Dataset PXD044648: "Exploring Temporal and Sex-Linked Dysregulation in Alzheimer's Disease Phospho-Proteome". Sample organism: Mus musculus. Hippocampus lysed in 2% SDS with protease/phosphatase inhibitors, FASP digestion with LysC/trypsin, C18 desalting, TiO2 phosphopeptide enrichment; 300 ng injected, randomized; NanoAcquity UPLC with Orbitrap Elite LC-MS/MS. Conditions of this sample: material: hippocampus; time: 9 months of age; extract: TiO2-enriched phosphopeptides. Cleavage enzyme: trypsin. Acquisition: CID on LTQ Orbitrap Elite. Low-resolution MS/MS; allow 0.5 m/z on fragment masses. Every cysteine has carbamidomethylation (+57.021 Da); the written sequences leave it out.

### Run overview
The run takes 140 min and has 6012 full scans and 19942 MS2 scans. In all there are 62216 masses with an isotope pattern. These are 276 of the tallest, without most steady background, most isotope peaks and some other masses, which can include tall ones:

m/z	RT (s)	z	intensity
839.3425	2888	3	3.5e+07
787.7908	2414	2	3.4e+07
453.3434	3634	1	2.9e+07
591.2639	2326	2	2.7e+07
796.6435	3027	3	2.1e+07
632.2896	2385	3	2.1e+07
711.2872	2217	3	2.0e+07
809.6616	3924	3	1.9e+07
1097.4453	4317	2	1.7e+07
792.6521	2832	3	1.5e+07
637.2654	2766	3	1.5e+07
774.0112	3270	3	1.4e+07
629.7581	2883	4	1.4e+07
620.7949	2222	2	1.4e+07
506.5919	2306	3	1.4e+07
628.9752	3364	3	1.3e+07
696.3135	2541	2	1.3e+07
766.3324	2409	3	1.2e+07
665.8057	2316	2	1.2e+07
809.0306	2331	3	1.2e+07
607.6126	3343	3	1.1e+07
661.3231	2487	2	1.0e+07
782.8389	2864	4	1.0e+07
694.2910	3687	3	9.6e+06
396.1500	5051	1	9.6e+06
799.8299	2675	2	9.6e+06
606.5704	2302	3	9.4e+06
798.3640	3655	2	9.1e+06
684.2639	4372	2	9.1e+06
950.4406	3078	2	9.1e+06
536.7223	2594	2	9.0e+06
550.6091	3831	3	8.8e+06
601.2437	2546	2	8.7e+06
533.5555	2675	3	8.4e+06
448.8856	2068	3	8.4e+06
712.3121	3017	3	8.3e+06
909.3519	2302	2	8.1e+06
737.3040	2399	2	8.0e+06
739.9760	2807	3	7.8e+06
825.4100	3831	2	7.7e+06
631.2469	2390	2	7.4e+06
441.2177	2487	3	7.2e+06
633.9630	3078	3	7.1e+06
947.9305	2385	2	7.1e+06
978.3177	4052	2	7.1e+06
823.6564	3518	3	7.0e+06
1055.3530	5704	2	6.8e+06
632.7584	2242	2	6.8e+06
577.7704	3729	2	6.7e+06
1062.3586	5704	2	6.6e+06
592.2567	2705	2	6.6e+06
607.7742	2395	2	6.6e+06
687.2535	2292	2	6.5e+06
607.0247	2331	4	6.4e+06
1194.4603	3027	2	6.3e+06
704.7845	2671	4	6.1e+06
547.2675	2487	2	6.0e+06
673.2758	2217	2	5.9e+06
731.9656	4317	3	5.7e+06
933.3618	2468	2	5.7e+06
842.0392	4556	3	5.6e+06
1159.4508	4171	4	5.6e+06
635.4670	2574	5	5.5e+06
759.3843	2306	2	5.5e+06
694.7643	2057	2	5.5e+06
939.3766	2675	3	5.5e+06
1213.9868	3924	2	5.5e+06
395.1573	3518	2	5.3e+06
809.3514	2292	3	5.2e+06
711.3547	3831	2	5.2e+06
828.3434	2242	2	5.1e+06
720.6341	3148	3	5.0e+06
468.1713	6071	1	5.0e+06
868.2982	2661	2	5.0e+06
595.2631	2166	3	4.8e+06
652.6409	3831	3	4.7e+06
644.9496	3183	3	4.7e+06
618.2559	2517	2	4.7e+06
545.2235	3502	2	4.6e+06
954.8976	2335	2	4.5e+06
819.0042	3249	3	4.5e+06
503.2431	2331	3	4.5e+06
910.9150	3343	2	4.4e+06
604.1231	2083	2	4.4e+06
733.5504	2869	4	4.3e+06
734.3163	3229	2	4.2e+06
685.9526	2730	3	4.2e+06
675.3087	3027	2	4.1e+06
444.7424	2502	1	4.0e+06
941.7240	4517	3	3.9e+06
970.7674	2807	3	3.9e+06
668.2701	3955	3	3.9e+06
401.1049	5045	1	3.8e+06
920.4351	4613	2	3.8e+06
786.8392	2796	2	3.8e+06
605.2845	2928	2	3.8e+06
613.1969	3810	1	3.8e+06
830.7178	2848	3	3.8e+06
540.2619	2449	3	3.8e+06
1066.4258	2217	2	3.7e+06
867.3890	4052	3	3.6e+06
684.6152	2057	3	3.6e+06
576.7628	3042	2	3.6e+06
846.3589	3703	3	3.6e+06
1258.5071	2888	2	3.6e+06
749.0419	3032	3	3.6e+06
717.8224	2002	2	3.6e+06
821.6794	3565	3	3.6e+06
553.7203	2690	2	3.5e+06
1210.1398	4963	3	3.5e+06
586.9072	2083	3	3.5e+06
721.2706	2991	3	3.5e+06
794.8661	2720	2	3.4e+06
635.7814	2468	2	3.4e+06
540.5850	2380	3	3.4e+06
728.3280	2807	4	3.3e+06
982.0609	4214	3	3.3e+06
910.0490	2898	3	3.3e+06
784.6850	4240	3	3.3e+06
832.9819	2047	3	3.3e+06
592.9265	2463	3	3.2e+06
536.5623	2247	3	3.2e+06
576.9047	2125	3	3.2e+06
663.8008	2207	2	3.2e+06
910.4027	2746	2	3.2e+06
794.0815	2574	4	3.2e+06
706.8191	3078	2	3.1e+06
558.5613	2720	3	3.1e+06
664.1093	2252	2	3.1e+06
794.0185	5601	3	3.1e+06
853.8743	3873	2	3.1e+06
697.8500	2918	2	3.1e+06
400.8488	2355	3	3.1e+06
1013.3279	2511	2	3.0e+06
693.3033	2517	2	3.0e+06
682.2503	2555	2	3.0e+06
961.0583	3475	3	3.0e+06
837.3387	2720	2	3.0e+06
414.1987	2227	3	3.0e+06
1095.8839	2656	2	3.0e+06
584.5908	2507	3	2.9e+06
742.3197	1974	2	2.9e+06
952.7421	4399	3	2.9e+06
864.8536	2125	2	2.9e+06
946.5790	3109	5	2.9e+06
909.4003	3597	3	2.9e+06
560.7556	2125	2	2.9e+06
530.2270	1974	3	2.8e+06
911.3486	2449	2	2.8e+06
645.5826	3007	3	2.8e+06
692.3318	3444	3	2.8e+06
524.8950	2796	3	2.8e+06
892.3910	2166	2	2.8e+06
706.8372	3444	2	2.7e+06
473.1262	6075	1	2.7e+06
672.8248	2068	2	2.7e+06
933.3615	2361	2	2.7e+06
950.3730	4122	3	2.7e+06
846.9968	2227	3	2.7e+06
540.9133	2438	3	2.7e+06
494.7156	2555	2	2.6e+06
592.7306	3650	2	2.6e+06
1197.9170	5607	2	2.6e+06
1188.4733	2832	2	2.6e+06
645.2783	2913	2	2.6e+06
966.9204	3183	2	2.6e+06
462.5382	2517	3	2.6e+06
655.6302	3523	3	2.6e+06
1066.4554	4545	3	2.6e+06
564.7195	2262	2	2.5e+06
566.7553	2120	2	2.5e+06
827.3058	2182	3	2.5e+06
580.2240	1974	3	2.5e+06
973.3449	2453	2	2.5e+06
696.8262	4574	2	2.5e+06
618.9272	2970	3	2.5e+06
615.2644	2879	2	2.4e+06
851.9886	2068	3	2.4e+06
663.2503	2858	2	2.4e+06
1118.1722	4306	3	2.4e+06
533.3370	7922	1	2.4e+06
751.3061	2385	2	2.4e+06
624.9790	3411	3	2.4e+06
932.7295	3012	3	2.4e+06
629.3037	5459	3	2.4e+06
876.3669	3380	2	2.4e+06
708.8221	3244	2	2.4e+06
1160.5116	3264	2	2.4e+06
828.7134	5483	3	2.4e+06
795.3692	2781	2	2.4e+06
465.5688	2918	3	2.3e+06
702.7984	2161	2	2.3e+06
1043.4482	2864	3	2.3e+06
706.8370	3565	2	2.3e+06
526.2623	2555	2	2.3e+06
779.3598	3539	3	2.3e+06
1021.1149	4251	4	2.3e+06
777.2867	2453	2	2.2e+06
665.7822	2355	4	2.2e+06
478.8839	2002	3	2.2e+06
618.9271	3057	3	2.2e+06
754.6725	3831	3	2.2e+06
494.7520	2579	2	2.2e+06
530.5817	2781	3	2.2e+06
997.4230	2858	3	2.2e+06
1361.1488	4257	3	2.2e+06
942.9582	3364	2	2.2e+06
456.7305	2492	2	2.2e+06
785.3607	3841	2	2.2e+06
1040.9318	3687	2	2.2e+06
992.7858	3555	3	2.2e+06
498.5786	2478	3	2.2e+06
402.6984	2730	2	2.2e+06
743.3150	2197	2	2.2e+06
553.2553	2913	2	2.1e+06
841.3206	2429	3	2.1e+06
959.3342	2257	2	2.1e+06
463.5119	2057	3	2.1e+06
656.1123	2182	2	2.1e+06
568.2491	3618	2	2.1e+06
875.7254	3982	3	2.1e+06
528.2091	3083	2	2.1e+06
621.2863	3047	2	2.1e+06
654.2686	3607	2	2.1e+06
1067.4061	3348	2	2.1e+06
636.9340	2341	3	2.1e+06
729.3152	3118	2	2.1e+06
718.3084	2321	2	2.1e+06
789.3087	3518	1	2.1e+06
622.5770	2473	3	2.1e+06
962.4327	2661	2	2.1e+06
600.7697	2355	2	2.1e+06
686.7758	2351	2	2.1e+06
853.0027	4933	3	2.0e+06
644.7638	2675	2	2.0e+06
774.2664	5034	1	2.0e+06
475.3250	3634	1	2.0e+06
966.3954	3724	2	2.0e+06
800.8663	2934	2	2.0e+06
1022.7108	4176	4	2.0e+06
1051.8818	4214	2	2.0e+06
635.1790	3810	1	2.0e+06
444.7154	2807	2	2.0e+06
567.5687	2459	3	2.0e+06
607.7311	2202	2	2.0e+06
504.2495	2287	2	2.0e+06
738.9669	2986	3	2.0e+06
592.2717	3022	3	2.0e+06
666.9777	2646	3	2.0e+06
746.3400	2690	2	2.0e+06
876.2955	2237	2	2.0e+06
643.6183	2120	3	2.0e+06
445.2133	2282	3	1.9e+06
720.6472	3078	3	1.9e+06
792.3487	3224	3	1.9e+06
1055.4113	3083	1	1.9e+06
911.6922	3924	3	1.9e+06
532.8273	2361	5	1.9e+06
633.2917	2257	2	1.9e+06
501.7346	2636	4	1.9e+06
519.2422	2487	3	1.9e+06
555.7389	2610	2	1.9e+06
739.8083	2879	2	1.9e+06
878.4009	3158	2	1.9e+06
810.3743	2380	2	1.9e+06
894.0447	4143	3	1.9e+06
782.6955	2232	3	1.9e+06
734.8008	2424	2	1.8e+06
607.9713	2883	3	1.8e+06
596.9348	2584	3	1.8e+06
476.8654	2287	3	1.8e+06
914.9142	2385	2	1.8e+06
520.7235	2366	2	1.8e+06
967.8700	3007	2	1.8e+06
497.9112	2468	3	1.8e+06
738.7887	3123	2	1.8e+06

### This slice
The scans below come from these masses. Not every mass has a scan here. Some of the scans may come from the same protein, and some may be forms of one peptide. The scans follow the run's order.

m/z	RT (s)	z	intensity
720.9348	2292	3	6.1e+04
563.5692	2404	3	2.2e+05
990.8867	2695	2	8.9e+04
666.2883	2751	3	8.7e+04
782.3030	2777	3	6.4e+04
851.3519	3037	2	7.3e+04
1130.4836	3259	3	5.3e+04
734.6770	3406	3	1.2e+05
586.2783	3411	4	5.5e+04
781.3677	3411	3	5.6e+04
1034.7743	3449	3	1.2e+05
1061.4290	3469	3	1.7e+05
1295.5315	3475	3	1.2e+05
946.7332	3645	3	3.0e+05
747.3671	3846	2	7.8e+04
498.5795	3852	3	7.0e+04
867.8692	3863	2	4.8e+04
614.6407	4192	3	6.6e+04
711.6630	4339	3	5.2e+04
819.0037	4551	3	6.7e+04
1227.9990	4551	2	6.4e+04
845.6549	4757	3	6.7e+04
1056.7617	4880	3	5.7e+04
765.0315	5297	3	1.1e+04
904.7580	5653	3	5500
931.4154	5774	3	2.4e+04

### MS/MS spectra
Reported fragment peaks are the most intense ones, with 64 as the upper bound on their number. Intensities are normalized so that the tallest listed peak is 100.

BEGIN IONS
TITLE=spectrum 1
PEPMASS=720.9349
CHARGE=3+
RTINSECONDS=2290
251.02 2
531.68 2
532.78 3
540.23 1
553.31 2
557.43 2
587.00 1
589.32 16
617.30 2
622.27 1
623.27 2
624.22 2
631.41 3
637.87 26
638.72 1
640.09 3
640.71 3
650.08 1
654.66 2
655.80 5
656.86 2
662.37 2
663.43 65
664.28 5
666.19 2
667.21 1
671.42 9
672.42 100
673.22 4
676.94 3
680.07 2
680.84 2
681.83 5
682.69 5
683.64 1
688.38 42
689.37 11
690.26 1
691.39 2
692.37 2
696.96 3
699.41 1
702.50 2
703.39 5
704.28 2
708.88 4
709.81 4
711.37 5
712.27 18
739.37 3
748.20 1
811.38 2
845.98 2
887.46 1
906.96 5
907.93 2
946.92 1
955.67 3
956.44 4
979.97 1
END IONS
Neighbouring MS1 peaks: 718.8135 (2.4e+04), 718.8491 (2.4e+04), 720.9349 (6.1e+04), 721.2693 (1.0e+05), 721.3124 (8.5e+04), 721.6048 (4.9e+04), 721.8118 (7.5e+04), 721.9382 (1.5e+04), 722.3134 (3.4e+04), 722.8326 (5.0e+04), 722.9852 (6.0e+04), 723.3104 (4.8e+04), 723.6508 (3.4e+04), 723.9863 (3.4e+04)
Fragment annotation: 637.87 is y15+++; 666.19 is b5; 811.38 is b13++; 672.42 is b16+++; 906.96 is y15-H3PO4++; 688.38 is precursor-H3PO4+++; 667.21 is b5 isotope
What it could be:
* LHHYDERS[Phospho]DGESDS[Phospho]PEK (confidence 0.75)
* LHHYDERSDGES[Phospho]DS[Phospho]PEK (confidence 0.20)
Same sequence; the site is what is uncertain.
From: Amyloid-beta A4 precursor protein-binding family A member 1 (Apba1, B2RUJ5)

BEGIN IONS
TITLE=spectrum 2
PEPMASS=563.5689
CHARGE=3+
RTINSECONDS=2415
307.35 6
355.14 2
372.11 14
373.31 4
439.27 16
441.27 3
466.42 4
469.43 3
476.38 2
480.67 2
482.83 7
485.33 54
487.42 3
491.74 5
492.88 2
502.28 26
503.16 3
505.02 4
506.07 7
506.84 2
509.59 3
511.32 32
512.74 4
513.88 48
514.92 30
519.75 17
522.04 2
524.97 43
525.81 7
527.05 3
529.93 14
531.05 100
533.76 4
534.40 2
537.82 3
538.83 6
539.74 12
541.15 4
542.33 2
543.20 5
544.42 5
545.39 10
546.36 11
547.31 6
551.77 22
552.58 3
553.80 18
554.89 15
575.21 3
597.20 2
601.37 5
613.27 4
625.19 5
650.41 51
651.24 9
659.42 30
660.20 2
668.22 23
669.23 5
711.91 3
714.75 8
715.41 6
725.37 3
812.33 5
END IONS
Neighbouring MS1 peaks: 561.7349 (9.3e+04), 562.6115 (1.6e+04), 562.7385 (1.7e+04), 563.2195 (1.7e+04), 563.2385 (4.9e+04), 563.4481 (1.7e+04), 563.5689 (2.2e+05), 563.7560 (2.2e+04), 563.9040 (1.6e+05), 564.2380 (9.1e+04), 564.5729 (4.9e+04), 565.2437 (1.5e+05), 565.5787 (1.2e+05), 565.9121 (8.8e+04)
Fragment annotation: 613.27 is y5; 439.27 is y7++; 511.32 is y9++; 659.42 is y13++; 372.11 is b4; 597.20 is b7; 668.22 is b8; 725.37 is b9; 812.33 is b10; 502.28 is y9-H2O++; 714.75 is y14-H2O++; 529.93 is b12-H2O++; 531.05 is precursor-H3PO4+++; 373.31 is b4 isotope; 669.23 is b8 isotope
What it could be:
* GGQEPAGAGSPS[Phospho]PPEDR (confidence 0.90)
* GGQEPAGAGS[Phospho]PSPPEDR (confidence 0.05)
Same sequence; the site is what is uncertain.
From: Protocadherin 1 (Pcdh1, F7BJK1)

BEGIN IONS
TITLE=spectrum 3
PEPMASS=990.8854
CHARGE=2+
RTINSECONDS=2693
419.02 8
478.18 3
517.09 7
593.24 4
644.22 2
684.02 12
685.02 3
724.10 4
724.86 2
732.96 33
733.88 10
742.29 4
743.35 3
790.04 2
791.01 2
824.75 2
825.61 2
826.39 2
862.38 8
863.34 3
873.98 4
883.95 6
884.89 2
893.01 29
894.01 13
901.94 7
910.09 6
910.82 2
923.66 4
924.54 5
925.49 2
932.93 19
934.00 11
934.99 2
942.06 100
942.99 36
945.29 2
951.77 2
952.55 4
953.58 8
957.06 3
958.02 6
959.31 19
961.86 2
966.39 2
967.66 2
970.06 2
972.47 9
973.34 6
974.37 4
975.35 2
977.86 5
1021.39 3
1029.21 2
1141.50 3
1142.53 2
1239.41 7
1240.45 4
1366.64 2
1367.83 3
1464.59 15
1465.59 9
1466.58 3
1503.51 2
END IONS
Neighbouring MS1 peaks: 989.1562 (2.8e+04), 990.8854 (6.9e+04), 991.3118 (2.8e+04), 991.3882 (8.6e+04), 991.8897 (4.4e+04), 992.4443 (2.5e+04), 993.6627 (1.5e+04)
Fragment annotation: 478.18 is y4; 593.24 is y5; 862.38 is y8; 1029.21 is y9; 1239.41 is y11; 1464.59 is y13; 732.96 is y13++; 873.98 is y15++; 517.09 is b4; 742.29 is b6; 1503.51 is b13; 1141.50 is y11-H3PO4; 1366.64 is y13-H3PO4; 684.02 is y13-H3PO4++; 419.02 is b4-H3PO4; 644.22 is b6-H3PO4; 1021.39 is b9-H3PO4; 942.06 is precursor-H3PO4++; 863.34 is y8 isotope; 1240.45 is y11 isotope; 1465.59 is y13 isotope
What it could be:
* SM[Oxidation]S[Phospho]DPKPLS[Phospho]PTADESSR (confidence 0.75)
* S[Phospho]M[Oxidation]SDPKPLS[Phospho]PTADESSR (confidence 0.20)
* SM[Oxidation]S[Phospho]DPKPLSPT[Phospho]ADESSR (confidence 0.05)
Same sequence; the site is what is uncertain.
From: Protein piccolo (Pclo, Q9QYX7)

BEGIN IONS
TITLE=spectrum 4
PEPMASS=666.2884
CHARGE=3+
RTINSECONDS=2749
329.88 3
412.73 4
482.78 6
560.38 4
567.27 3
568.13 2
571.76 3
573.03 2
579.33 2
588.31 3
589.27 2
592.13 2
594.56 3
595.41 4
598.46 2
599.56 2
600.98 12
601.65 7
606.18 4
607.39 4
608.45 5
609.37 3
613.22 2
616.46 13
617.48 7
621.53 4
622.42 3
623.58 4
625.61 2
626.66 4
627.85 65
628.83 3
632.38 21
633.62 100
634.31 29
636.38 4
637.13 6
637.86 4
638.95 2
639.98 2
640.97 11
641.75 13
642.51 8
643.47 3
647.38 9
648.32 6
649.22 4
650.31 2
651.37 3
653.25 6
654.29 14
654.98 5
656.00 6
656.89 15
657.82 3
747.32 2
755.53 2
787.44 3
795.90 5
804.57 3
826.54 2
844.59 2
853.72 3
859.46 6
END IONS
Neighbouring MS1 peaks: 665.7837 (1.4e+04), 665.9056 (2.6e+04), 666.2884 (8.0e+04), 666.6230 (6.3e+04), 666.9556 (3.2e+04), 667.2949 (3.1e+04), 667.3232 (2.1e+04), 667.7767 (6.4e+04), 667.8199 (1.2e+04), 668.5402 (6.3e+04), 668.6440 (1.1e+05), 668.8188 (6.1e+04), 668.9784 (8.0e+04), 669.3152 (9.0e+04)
Fragment annotation: 647.38 is y12-H3PO4++; 633.62 is precursor-H3PO4+++
What it could be:
* YKNSLETVGT[Phospho]PDS[Phospho]GRGR (confidence 0.45)
* YKNS[Phospho]LETVGTPDS[Phospho]GRGR (confidence 0.30)
* YKNS[Phospho]LETVGT[Phospho]PDSGRGR (confidence 0.05)
* YKNSLET[Phospho]VGTPDS[Phospho]GRGR (confidence 0.05)
Same sequence; the site is what is uncertain.
From: Synaptotagmin-7 (Syt7, Q9R0N7)

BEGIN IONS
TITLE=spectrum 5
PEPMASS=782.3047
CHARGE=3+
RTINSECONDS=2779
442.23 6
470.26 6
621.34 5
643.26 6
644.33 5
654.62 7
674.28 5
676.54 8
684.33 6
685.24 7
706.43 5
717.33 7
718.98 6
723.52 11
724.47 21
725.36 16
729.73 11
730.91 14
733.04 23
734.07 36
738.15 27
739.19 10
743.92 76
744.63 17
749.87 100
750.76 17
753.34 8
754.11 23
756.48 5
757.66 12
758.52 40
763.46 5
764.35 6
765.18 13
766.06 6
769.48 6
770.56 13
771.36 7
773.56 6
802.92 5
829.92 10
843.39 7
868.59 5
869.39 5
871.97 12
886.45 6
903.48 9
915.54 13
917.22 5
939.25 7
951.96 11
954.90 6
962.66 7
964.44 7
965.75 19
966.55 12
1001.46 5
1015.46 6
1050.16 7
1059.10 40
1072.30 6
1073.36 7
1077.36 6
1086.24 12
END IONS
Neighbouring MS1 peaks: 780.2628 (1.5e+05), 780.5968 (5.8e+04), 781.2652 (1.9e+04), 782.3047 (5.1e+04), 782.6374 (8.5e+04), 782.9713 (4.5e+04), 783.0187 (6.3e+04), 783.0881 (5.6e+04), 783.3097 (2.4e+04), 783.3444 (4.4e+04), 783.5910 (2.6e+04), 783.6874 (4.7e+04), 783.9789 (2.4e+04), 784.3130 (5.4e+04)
Fragment annotation: 442.23 is y4; 723.52 is y6; 939.25 is y8; 743.92 is y13++; 1059.10 is y18++; 744.63 is y14-H3PO4++; 903.48 is b16-H3PO4++; 951.96 is b17-H3PO4++; 749.87 is precursor-H3PO4+++
What it could be:
* RASYDS[Phospho]VEDSSESENS[Phospho]PVAR (confidence 0.20)
* RAS[Phospho]YDSVEDSSESENS[Phospho]PVAR (confidence 0.15)
* RASYDS[Phospho]VEDSSES[Phospho]ENSPVAR (confidence 0.10)
* RASYDSVEDS[Phospho]SESENS[Phospho]PVAR (confidence 0.10)
* other (confidence 0.45)
Same sequence; the site is what is uncertain.
From: Protein piccolo (Pclo, Q9QYX7), if the peptide is right

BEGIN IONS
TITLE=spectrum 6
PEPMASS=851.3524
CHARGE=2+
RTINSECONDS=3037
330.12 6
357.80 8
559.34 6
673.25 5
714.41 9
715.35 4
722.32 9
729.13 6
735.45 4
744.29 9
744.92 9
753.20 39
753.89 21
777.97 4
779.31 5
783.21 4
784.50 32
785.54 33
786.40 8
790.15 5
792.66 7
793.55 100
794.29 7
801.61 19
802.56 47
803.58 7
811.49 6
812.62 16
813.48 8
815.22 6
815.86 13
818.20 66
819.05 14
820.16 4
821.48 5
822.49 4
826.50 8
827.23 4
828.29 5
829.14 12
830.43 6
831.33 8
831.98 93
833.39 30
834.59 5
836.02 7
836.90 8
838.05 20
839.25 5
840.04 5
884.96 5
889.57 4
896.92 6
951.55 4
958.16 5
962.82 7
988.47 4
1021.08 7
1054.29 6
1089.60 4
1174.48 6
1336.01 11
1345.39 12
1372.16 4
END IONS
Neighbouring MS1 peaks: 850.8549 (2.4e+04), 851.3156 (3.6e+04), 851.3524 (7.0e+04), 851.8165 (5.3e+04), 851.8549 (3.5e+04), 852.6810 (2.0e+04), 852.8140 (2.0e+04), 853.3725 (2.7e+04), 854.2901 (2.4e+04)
Fragment annotation: 559.34 is y5; 784.50 is y8; 951.55 is y9; 779.31 is y14++; 1054.29 is b10-H2O; 802.56 is precursor-H3PO4++
What it could be:
* GSHS[Phospho]QSSS[Phospho]PGALTLGR (confidence 0.25)
* GSHSQSS[Phospho]S[Phospho]PGALTLGR (confidence 0.25)
* GSHSQS[Phospho]SS[Phospho]PGALTLGR (confidence 0.15)
* GSHS[Phospho]QS[Phospho]SSPGALTLGR (confidence 0.10)
* other (confidence 0.25)
Same sequence; the site is what is uncertain.
From: Synapsin-1 (Syn1, O88935), if the peptide is right

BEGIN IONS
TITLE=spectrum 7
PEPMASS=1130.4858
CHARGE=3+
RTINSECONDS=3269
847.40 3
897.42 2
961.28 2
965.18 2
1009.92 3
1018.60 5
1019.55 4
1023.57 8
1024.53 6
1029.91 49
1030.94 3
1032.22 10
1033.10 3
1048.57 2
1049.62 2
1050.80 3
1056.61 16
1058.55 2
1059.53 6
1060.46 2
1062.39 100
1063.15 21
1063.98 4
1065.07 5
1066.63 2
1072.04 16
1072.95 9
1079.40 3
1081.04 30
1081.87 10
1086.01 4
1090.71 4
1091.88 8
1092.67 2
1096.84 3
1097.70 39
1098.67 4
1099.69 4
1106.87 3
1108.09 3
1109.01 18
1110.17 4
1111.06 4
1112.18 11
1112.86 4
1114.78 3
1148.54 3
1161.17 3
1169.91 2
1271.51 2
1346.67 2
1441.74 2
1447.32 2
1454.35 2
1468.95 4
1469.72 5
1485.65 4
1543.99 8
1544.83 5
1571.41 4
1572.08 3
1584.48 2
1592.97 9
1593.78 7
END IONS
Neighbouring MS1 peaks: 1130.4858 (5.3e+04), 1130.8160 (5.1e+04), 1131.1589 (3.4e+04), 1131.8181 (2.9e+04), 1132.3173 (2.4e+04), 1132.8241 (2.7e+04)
Fragment annotation: 847.40 is y7; 1148.54 is y10; 1346.67 is y25++; 1029.91 is y29+++; 1592.97 is y30++; 1062.39 is y30+++; 1072.04 is b22-H3PO4++; 1112.18 is y21-H3PO4++ or b22-H2O++; 1543.99 is y30-H3PO4++ or y29++; 1097.70 is precursor-H3PO4+++
What it could be:
* GM[Oxidation]PPGLQGQSVS[Phospho]SGSSEIKSDDEGDENLQDTK at M+1 (confidence 0.20)
* GM[Oxidation]PPGLQGQSVSSGS[Phospho]SEIKSDDEGDENLQDTK at M+1 (confidence 0.20)
* GM[Oxidation]PPGLQGQSVSSGSS[Phospho]EIKSDDEGDENLQDTK at M+1 (confidence 0.15)
* GM[Oxidation]PPGLQGQSVSS[Phospho]GSSEIKSDDEGDENLQDTK at M+1 (confidence 0.15)
* other (confidence 0.30)
Same sequence; the site is what is uncertain.
From: Transcription factor 4 (Tcf4, Q60722), if the peptide is right

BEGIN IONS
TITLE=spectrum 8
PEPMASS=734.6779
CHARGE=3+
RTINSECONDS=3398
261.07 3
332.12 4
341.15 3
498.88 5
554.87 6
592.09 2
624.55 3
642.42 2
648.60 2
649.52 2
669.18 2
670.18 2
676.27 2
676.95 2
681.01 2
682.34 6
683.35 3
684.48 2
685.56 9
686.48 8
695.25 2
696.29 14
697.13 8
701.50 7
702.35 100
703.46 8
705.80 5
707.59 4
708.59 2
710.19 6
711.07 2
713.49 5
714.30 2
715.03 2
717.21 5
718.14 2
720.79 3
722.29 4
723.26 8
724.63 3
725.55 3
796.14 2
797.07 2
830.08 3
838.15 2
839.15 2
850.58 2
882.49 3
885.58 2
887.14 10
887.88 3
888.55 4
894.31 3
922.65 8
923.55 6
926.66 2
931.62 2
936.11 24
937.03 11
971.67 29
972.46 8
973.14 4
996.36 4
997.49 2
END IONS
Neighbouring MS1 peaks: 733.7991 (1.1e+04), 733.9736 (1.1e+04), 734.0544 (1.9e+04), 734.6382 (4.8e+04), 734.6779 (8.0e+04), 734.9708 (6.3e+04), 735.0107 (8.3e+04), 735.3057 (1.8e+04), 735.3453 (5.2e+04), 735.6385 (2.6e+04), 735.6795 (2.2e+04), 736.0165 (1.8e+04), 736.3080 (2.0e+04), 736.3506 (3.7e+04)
Fragment annotation: 341.15 is y3; 498.88 is y10++; 936.11 is y17++; 971.67 is y18++; 261.07 is b2; 332.12 is b3; 725.55 is y14-H3PO4++; 554.87 is b10-H3PO4++; 696.29 is y13++ or b12++; 702.35 is precursor-H3PO4+++
What it could be:
* IM[Oxidation]APPERDLS[Phospho]PSEGDVAPPK (confidence 0.98)
From: Capping protein inhibiting regulator of actin like (Cracdl, E9Q3M9)

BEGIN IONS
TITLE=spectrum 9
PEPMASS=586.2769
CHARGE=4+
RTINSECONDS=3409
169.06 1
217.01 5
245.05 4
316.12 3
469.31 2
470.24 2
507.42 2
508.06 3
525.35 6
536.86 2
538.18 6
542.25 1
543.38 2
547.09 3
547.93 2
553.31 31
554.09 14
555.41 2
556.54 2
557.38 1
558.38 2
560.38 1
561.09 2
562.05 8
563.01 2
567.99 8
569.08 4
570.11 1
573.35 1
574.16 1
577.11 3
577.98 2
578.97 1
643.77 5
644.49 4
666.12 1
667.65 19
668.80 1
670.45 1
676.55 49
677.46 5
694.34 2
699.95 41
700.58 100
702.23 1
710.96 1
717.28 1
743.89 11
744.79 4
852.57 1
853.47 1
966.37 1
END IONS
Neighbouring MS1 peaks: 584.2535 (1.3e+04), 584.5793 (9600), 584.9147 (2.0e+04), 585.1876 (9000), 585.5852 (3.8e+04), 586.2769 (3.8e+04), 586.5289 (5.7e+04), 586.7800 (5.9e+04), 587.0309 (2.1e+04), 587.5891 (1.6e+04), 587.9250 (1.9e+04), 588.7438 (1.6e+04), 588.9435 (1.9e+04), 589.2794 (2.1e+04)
Fragment annotation: 469.31 is y4; 567.99 is y11++; 676.55 is y18+++; 743.89 is y20+++; 245.05 is b2; 316.12 is b3; 217.01 is a2; 667.65 is y19-H3PO4+++ or y13-H3PO4++; 699.95 is y19+++ or b20-H3PO4+++; 562.05 is precursor-H3PO4++++
What it could be:
* IMAPPERDMS[Phospho]PPEGDVAPPKK (confidence 0.98)
From: Capping protein inhibiting regulator of actin like (Cracdl, E9Q3M9)

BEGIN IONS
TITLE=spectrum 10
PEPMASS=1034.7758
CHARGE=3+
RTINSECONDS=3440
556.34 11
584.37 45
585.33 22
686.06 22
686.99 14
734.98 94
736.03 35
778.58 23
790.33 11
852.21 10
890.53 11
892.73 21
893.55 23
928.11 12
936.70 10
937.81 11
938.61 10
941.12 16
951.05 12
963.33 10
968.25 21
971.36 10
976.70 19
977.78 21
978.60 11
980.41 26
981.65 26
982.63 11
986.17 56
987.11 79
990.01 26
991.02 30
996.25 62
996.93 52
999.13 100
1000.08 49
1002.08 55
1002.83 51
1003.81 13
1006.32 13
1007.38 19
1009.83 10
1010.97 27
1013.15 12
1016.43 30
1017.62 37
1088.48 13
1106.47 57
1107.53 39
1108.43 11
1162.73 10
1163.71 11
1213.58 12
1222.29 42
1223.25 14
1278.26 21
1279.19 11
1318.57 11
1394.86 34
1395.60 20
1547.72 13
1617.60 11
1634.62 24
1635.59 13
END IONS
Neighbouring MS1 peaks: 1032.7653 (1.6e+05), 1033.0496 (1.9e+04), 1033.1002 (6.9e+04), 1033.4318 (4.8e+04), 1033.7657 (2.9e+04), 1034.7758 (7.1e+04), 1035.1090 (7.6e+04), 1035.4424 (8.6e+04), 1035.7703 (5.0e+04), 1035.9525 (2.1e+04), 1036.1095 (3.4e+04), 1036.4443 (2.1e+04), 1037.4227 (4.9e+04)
Fragment annotation: 584.37 is y5; 852.21 is y7; 980.41 is y9; 734.98 is y13++; 778.58 is y14++; 892.73 is y16++; 999.13 is y18++; 1222.29 is y22++; 1394.86 is y25++; 890.53 is b9; 1106.47 is b11; 1318.57 is b13; 1547.72 is b15; 1634.62 is b16; 996.25 is b19++; 1007.38 is y19-H3PO4++; 1088.48 is b11-H2O; 963.33 is y9-NH3 or a10; 1002.08 is precursor-H3PO4+++; 585.33 is y5 isotope; 1107.53 is b11 isotope; 1635.59 is b16 isotope
What it could be:
* GGSLGCQTETDPDTQSPPYMGATS[Phospho]PPKDK (confidence 0.80)
* GGSLGCQTETDPDTQSPPYMGAT[Phospho]SPPKDK (confidence 0.10)
Same sequence; the site is what is uncertain.
From: Protein piccolo (Pclo, Q9QYX7)

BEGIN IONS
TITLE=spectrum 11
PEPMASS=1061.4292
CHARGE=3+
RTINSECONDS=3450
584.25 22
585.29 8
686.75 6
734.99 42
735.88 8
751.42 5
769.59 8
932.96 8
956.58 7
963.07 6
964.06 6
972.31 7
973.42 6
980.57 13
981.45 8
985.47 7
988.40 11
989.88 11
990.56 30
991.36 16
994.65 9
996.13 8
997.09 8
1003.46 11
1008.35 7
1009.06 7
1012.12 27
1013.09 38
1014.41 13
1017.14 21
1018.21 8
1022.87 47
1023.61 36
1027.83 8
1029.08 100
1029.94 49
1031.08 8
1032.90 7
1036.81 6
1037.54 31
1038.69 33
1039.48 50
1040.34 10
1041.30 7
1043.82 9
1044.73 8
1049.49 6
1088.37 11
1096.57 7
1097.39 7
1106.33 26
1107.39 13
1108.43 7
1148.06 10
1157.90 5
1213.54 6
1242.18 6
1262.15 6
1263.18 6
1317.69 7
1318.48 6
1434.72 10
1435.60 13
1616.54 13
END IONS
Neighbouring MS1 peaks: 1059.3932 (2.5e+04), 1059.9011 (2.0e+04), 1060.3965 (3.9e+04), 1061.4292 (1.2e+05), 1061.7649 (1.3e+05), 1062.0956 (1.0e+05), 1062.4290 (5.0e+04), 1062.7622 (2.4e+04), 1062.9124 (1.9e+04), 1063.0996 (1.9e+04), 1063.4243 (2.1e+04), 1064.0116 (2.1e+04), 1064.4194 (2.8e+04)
Fragment annotation: 584.25 is y5; 751.42 is y6; 980.57 is y9; 734.99 is y13++; 932.96 is y16++; 990.56 is y17++; 1038.69 is y18++; 1096.57 is y19++; 1262.15 is y22++; 1434.72 is y25++; 994.65 is y26+++; 1023.61 is y27+++; 1106.33 is b11; 769.59 is y14-H3PO4++; 989.88 is y18-H3PO4++; 1088.37 is b11-H2O; 1616.54 is b16-H3PO4; 1029.08 is precursor-H3PO4+++; 585.29 is y5 isotope; 981.45 is y9 isotope; 1107.39 is b11 isotope
What it could be:
* GGSLGCQTETDPDTQS[Phospho]PPYMGATS[Phospho]PPKDK (confidence 0.70)
* GGSLGCQTETDPDT[Phospho]QSPPYMGATS[Phospho]PPKDK (confidence 0.10)
* other (confidence 0.20)
Same sequence; the site is what is uncertain.
From: Protein piccolo (Pclo, Q9QYX7)

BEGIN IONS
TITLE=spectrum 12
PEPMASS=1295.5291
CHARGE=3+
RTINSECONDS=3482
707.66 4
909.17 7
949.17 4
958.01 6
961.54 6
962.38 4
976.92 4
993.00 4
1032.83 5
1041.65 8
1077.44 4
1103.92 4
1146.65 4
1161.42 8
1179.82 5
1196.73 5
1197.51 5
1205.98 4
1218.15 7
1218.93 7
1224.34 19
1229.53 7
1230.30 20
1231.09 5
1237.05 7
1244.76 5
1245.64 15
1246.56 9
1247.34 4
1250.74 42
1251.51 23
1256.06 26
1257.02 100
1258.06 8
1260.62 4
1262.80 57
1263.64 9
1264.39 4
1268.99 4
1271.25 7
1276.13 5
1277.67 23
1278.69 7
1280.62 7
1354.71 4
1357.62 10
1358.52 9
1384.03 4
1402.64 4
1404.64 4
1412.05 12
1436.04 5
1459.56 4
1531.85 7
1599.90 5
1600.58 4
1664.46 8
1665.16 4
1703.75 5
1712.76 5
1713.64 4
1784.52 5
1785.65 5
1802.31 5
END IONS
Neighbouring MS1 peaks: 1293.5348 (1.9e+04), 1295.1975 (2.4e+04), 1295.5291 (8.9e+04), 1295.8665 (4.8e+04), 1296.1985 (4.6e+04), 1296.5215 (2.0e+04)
Fragment annotation: no ion series assigned
What it could be: none found

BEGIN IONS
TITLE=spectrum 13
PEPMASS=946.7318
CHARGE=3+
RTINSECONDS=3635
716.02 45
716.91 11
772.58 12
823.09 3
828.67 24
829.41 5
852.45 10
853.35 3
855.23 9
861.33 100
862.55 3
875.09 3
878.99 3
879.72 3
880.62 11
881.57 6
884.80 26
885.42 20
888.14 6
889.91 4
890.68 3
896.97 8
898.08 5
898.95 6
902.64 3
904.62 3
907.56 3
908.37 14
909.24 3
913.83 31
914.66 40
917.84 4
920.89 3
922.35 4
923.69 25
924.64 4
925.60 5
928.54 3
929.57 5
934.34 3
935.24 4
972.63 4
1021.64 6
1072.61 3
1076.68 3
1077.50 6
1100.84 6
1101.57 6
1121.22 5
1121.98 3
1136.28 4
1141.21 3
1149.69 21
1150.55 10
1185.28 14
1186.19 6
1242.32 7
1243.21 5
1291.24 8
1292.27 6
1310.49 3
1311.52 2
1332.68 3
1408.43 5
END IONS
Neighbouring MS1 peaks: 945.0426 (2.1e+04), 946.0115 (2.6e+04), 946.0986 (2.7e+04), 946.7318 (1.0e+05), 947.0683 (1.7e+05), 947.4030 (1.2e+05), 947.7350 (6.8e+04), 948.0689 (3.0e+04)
Fragment annotation: 716.02 is y12++; 772.58 is y13++; 880.62 is y15++; 1149.69 is y20++; 1185.28 is y21++; 1291.24 is y23++; 861.33 is y23+++; 884.80 is y24+++; 1408.43 is b14; 855.23 is y23-H2O+++; 1310.49 is b14-H3PO4; 913.83 is precursor-H3PO4+++; 1311.52 is b14-H3PO4 isotope
What it could be:
* ADAPDAGAQS[Phospho]DSELPSYHQNDVSLDR (confidence 0.75)
* ADAPDAGAQSDS[Phospho]ELPSYHQNDVSLDR (confidence 0.15)
Same sequence; the site is what is uncertain.
From: Golgi-specific brefeldin A-resistance guanine nucleotide exchange factor 1 (Gbf1, Q6DFZ1)

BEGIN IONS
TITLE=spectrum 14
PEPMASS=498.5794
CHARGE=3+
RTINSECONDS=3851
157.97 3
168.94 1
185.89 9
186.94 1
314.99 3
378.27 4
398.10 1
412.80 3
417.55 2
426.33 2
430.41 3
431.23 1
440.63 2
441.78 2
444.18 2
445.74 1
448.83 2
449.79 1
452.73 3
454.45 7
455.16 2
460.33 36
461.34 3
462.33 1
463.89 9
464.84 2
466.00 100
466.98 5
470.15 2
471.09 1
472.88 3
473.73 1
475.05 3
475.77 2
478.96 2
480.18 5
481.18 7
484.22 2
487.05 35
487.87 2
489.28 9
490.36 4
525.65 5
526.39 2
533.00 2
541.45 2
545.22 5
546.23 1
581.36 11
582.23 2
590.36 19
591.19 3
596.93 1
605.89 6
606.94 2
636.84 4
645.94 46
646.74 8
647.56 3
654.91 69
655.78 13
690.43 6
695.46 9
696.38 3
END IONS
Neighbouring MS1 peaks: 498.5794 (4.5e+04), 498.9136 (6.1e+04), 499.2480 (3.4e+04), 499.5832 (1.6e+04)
Fragment annotation: 430.41 is y4; 545.22 is y5; 378.27 is y7++; 590.36 is y10++; 654.91 is y11++; 690.43 is y12++; 185.89 is b2; 314.99 is b3; 412.80 is y8-H3PO4++; 541.45 is y10-H3PO4++; 581.36 is y10-H2O++; 605.89 is y11-H3PO4++; 645.94 is y11-H2O++; 466.00 is precursor-H3PO4+++; 431.23 is y4 isotope; 546.23 is y5 isotope
What it could be:
* NAEEKS[Phospho]PLDAVLK (confidence 0.99)
From: a variant or close relative of Voltage-dependent N-type calcium channel subunit alpha-1B (Cacna1b, O55017)

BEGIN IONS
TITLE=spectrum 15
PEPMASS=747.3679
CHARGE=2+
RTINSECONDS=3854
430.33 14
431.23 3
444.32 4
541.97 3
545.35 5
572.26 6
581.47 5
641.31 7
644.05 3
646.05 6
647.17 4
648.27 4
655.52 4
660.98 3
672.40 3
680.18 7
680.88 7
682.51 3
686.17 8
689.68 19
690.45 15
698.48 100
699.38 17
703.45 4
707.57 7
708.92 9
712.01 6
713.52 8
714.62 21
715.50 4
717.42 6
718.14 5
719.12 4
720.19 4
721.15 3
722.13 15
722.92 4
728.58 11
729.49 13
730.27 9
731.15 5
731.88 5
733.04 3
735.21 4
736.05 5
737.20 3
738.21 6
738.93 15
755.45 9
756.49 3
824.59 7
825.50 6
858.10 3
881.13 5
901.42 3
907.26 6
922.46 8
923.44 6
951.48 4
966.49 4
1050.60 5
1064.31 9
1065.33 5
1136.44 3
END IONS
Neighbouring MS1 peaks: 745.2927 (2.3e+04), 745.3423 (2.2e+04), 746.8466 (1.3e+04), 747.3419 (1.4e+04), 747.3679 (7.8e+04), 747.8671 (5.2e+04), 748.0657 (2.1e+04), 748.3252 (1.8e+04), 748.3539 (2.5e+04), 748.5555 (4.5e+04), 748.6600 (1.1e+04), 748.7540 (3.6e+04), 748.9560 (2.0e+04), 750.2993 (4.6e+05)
Fragment annotation: 430.33 is y4; 545.35 is y5; 755.45 is y7; 922.46 is y8; 1050.60 is y9; 572.26 is b5; 1064.31 is b9; 824.59 is y8-H3PO4; 722.13 is b6-NH3; 966.49 is b9-H3PO4; 1136.44 is b11-H3PO4; 698.48 is precursor-H3PO4++; 431.23 is y4 isotope; 756.49 is y7 isotope; 923.44 is y8 isotope; 1065.33 is b9 isotope
What it could be:
* NAEEKS[Phospho]PLDAVLK (confidence 0.99)
From: a variant or close relative of Voltage-dependent N-type calcium channel subunit alpha-1B (Cacna1b, O55017)

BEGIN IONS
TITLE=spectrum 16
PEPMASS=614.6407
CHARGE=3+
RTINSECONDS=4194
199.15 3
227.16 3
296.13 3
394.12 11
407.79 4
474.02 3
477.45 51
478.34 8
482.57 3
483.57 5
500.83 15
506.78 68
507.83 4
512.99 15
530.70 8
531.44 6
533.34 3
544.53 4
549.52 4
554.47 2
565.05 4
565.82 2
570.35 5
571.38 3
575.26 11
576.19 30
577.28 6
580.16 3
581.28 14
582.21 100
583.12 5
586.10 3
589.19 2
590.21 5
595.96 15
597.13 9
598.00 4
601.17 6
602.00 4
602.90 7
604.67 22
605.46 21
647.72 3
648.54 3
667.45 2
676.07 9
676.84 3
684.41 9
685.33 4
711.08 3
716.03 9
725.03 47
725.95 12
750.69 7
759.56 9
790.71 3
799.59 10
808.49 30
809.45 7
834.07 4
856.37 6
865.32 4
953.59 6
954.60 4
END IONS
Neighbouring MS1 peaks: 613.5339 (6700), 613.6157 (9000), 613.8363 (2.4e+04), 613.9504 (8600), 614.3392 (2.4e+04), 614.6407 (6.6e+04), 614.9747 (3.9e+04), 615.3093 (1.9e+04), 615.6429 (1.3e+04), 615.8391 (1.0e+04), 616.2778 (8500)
Fragment annotation: 684.41 is y6; 725.03 is y13++; 808.49 is y14++; 394.12 is b3; 716.03 is y13-H2O++; 759.56 is y14-H3PO4++; 506.78 is y14-H3PO4+++; 296.13 is b3-H3PO4; 530.70 is b10-H3PO4++; 199.15 is a2; 676.07 is y13-H3PO4++ or y12++; 799.59 is b15-H3PO4++ or y14-H2O++; 582.21 is precursor-H3PO4+++; 685.33 is y6 isotope
What it could be:
* LLS[Phospho]PGTSKIT[Phospho]PTELPK (confidence 0.90)
From: Intersectin-1 (Itsn1, Q9Z0R4)

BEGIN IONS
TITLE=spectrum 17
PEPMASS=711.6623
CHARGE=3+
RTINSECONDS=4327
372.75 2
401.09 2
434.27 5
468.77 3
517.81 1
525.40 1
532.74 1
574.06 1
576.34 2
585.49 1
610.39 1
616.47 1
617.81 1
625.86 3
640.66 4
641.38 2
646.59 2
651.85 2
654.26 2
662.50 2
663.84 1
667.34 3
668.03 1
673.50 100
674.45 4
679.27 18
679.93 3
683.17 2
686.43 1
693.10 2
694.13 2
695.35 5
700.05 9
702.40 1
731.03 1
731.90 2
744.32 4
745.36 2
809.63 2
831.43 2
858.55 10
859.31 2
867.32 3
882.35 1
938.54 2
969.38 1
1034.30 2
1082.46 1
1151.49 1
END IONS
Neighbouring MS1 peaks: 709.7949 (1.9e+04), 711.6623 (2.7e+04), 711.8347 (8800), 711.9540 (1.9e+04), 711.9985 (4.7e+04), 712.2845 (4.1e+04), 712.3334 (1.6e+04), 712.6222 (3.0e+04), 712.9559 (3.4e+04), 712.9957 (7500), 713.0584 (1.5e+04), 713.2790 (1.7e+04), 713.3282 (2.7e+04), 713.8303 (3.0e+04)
Fragment annotation: 744.32 is y6; 372.75 is y6++; 831.43 is y7; 651.85 is b12++; 858.55 is b16++; 745.36 is y6 isotope
What it could be:
* TPPSNLS[Phospho]PIEDASPTEELR (confidence 0.60)
* T[Phospho]PPSNLSPIEDASPTEELR (confidence 0.15)
* TPPSNLSPIEDAS[Phospho]PTEELR (confidence 0.10)
* other (confidence 0.15)
Same sequence; the site is what is uncertain.
From: Protein piccolo (Pclo, Q9QYX7) (or a close relative)

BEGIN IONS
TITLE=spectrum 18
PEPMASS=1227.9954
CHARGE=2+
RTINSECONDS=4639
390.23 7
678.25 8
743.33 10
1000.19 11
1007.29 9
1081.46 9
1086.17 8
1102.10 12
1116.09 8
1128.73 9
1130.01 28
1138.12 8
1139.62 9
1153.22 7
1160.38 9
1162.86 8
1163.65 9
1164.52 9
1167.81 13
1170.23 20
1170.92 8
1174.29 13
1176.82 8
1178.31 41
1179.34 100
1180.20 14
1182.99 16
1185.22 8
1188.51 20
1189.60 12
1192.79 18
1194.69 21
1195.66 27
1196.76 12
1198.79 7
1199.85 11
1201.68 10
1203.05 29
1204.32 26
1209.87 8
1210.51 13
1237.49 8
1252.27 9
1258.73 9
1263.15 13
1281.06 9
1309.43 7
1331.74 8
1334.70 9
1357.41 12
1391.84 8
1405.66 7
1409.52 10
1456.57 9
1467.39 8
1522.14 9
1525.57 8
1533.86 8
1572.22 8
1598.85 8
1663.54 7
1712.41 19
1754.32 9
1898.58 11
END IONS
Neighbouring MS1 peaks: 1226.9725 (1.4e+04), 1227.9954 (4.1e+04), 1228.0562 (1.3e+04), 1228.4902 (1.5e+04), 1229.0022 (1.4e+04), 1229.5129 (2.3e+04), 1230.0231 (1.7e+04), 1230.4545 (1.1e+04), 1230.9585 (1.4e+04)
Fragment annotation: 390.23 is y4; 1409.52 is y14; 1712.41 is y17; 1898.58 is y18; 743.33 is b6; 1204.32 is b11
What it could be:
* DNLTLWTSDSAGEECDAAEGAEN (confidence 0.90)
From: 14-3-3 protein theta (Ywhaq, P68254)

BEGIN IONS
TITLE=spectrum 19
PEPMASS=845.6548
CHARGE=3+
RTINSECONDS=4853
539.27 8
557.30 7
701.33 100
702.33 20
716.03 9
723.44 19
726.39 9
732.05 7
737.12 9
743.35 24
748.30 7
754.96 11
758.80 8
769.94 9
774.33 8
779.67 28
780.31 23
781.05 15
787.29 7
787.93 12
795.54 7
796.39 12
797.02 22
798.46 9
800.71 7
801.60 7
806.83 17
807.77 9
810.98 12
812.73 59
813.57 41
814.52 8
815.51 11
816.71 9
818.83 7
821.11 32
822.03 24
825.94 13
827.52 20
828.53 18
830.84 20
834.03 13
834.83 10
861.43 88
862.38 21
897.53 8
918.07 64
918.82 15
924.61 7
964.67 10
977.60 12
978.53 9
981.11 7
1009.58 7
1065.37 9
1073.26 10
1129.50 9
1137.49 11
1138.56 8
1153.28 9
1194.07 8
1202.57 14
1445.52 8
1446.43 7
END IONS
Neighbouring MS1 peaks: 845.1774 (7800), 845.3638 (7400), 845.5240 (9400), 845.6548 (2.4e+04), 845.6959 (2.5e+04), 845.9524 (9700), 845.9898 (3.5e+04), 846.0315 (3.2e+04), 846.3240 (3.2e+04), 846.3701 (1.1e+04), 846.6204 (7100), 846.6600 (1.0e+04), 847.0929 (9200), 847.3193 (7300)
Fragment annotation: 1065.37 is y10; 557.30 is b5; 743.35 is b6; 1073.26 is b19++; 1137.49 is b21++; 539.27 is b5-H2O; 726.39 is b6-NH3; 924.61 is b17-H3PO4++; 1153.28 is b22-H3PO4++; 812.73 is precursor-H3PO4+++
What it could be:
* DNLTLWTSDS[Phospho]AGEECDAAEGAEN (confidence 0.30)
* DNLTLWTS[Phospho]DSAGEECDAAEGAEN (confidence 0.25)
* other (confidence 0.45)
Same sequence; the site is what is uncertain.
From: 14-3-3 protein theta (Ywhaq, P68254), if the peptide is right

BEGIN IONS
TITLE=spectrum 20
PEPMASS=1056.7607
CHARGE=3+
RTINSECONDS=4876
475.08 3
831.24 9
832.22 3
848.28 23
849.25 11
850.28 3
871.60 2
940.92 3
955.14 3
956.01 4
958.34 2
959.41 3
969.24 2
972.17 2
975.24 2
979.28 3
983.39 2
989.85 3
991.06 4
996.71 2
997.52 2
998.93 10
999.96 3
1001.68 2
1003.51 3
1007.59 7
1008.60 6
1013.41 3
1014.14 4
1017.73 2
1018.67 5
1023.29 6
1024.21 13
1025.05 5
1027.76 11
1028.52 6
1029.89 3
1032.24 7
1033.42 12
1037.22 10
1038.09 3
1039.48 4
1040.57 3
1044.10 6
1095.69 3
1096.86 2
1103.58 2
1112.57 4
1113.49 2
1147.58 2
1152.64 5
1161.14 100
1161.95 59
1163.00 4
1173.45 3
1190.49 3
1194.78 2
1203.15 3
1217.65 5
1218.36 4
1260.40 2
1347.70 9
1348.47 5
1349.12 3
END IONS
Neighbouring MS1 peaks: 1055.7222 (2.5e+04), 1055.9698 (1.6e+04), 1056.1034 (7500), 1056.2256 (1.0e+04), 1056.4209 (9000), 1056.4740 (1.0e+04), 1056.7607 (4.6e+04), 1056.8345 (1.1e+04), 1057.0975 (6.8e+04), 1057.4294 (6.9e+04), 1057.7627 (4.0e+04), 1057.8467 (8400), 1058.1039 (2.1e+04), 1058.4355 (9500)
Fragment annotation: 979.28 is y8; 1161.14 is y20++; 1217.65 is y21++; 1347.70 is y23++; 475.08 is b4; 848.28 is b7; 1173.45 is b10; 831.24 is b7-NH3; 1024.21 is precursor-H3PO4+++; 832.22 is b7-NH3 isotope; 849.25 is b7 isotope
What it could be:
* NCEAPYIPEVSS[Phospho]PTDTSNFDVDDDCLK (confidence 0.75)
* NCEAPYIPEVS[Phospho]SPTDTSNFDVDDDCLK (confidence 0.05)
* other (confidence 0.20)
Same sequence; the site is what is uncertain.
From: Serine/threonine-protein kinase MRCK alpha (Cdc42bpa, Q3UU96), if the peptide is right

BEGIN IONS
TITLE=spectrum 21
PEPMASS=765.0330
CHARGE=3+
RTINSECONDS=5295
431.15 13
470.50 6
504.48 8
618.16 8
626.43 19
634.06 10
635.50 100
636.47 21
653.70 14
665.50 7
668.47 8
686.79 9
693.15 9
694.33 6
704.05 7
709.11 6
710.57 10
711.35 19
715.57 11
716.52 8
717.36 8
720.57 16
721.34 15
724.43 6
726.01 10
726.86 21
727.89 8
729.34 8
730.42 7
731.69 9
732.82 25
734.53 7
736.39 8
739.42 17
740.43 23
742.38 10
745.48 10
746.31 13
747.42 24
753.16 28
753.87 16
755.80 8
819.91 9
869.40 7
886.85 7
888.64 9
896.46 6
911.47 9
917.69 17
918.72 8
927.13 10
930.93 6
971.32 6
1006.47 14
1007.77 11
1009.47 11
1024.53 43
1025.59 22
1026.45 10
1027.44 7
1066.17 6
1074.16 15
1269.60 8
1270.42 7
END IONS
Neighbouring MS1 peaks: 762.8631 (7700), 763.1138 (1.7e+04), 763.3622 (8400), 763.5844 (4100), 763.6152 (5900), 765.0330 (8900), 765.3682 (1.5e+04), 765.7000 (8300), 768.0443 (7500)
Fragment annotation: 1269.60 is y11; 635.50 is y11++; 720.57 is y13++; 911.47 is b10; 1024.53 is b11; 618.16 is b13++; 653.70 is b14++; 704.05 is b15++; 747.42 is b16++; 971.32 is y8-NH3; 819.91 is y16-H3PO4++; 739.42 is b8-H2O; 626.43 is y11-H2O++ or b7-H2O; 1009.47 is b20++ or y19-H2O++; 732.82 is precursor-H3PO4+++; 1025.59 is b11 isotope; 1270.42 is y11 isotope
What it could be:
* EAGALDSLPGIPLATSS[Phospho]EDLEK (confidence 0.55)
* EAGALDSLPGIPLATS[Phospho]SEDLEK (confidence 0.30)
* other (confidence 0.15)
Same sequence; the site is what is uncertain.
From: Galanin peptides (Gal, P47212)

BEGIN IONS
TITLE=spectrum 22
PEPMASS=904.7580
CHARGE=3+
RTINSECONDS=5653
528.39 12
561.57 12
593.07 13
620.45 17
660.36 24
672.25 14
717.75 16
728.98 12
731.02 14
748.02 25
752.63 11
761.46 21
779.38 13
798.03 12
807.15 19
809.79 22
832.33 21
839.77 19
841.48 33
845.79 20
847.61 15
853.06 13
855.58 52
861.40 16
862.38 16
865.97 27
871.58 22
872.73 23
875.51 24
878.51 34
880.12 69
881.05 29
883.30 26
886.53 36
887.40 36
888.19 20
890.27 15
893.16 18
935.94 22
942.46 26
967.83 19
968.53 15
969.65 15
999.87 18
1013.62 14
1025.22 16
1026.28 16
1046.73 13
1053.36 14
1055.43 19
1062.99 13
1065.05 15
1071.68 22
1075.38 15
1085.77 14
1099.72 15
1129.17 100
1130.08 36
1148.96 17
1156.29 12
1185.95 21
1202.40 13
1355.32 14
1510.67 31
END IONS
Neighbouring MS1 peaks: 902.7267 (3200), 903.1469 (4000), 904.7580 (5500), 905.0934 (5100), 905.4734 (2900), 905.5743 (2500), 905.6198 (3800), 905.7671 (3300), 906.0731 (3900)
Fragment annotation: 660.36 is y6; 841.48 is y7; 942.46 is y8; 1055.43 is y9; 528.39 is y9++; 1202.40 is y10; 967.83 is y17++; 1129.17 is y20++; 1185.95 is y21++; 779.38 is b7; 878.51 is b8; 1510.67 is b14; 761.46 is b7-H2O
What it could be:
* ENVIPLLVTSNSDQFLTT[Phospho]PDGDEK (confidence 0.80)
* ENVIPLLVTSNSDQFLT[Phospho]TPDGDEK (confidence 0.10)
* other (confidence 0.10)
Same sequence; the site is what is uncertain.
From: Transmembrane anterior posterior transformation protein 1 (Tapt1, Q4VBD2)

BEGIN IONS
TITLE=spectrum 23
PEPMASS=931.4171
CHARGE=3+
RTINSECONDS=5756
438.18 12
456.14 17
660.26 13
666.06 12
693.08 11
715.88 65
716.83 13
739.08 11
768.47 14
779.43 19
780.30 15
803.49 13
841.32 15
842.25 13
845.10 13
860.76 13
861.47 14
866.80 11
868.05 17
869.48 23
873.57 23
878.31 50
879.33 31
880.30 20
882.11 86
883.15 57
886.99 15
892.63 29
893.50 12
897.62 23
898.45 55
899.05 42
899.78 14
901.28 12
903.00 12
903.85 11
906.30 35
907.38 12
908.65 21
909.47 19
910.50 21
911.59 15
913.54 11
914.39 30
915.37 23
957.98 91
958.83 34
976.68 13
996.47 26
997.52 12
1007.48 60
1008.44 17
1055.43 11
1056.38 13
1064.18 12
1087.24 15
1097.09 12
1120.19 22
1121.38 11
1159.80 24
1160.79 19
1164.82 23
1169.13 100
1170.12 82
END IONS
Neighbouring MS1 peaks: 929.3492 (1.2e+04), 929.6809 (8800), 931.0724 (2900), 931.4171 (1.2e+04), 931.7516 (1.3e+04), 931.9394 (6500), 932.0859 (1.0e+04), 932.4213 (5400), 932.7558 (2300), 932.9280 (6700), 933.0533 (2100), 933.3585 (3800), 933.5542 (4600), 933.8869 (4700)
Fragment annotation: 660.26 is y6; 841.32 is y7; 1055.43 is y9; 957.98 is y16++; 1007.48 is y17++; 1064.18 is y18++; 1169.13 is y20++; 456.14 is b4; 779.43 is b7; 878.31 is b8; 869.48 is b15++; 976.68 is b17++; 438.18 is b4-H2O; 861.47 is b8-NH3; 899.05 is precursor-H3PO4+++; 879.33 is b8 isotope
What it could be:
* ENVIPLLVTS[Phospho]NSDQFLTT[Phospho]PDGDEK (confidence 0.40)
* ENVIPLLVTSNS[Phospho]DQFLTT[Phospho]PDGDEK (confidence 0.30)
* ENVIPLLVT[Phospho]SNSDQFLTT[Phospho]PDGDEK (confidence 0.10)
* other (confidence 0.20)
Same sequence; the site is what is uncertain.
From: Transmembrane anterior posterior transformation protein 1 (Tapt1, Q4VBD2)

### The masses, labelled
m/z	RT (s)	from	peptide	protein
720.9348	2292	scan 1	LHHYDERS[Phospho]DGESDS[Phospho]PEK (site uncertain)	Apba1
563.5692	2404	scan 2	GGQEPAGAGSPS[Phospho]PPEDR (site uncertain)	Pcdh1
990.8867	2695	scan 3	SM[Oxidation]S[Phospho]DPKPLS[Phospho]PTADESSR (site uncertain)	Pclo
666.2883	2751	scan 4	YKNSLETVGT[Phospho]PDS[Phospho]GRGR (site uncertain)	Syt7
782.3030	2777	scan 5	RASYDS[Phospho]VEDSSESENS[Phospho]PVAR (only a guess)	Pclo, if the peptide is right
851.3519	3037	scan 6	GSHS[Phospho]QSSS[Phospho]PGALTLGR (only a guess)	Syn1, if the peptide is right
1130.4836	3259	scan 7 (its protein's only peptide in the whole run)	GM[Oxidation]PPGLQGQSVS[Phospho]SGSSEIKSDDEGDENLQDTK at M+1 (only a guess)	Tcf4, if the peptide is right (rests on one peptide)
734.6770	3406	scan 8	IM[Oxidation]APPERDLS[Phospho]PSEGDVAPPK	Cracdl
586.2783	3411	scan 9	IMAPPERDMS[Phospho]PPEGDVAPPKK	Cracdl
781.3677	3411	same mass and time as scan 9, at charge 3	IMAPPERDMS[Phospho]PPEGDVAPPKK	Cracdl
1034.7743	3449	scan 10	GGSLGCQTETDPDTQSPPYMGATS[Phospho]PPKDK (site uncertain)	Pclo
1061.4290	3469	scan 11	GGSLGCQTETDPDTQS[Phospho]PPYMGATS[Phospho]PPKDK (site uncertain)	Pclo
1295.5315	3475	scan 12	not assigned	-
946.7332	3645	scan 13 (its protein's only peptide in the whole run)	ADAPDAGAQS[Phospho]DSELPSYHQNDVSLDR (site uncertain)	Gbf1 (rests on one peptide)
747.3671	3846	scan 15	NAEEKS[Phospho]PLDAVLK	a variant or close relative of Cacna1b
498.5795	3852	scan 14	NAEEKS[Phospho]PLDAVLK	a variant or close relative of Cacna1b
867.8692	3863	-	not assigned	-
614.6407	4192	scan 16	LLS[Phospho]PGTSKIT[Phospho]PTELPK	Itsn1
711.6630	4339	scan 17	TPPSNLS[Phospho]PIEDASPTEELR (site uncertain)	Pclo (or a close relative)
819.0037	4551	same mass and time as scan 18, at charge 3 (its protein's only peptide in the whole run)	DNLTLWTSDSAGEECDAAEGAEN	Ywhaq (rests on one peptide)
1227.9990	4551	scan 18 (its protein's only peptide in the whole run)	DNLTLWTSDSAGEECDAAEGAEN	Ywhaq (rests on one peptide)
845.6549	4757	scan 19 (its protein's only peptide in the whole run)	DNLTLWTSDS[Phospho]AGEECDAAEGAEN (only a guess)	Ywhaq, if the peptide is right (rests on one peptide)
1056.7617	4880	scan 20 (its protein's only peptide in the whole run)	NCEAPYIPEVSS[Phospho]PTDTSNFDVDDDCLK (uncertain)	Cdc42bpa, if the peptide is right (rests on one peptide)
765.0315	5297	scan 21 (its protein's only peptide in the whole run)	EAGALDSLPGIPLATSS[Phospho]EDLEK (site uncertain)	Gal (rests on one peptide)
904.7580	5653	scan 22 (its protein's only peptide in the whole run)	ENVIPLLVTSNSDQFLTT[Phospho]PDGDEK (site uncertain)	Tapt1 (rests on one peptide)
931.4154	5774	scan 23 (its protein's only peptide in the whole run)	ENVIPLLVTS[Phospho]NSDQFLTT[Phospho]PDGDEK (site uncertain)	Tapt1 (rests on one peptide)

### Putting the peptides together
- Scans 3, 10, 11 and 17: 3 peptides of Protein piccolo (Pclo, Q9QYX7). These scans cover residues 1760-1778, 3491-3519 and 3608-3624 of its 5068 residues. 1 of the peptides could also come from a close relative. Scan 5 may belong here too.
- Scans 8 and 9: 2 peptides of Capping protein inhibiting regulator of actin like (Cracdl, E9Q3M9). These scans cover residues 498-518 and 603-622 of its 1175 residues.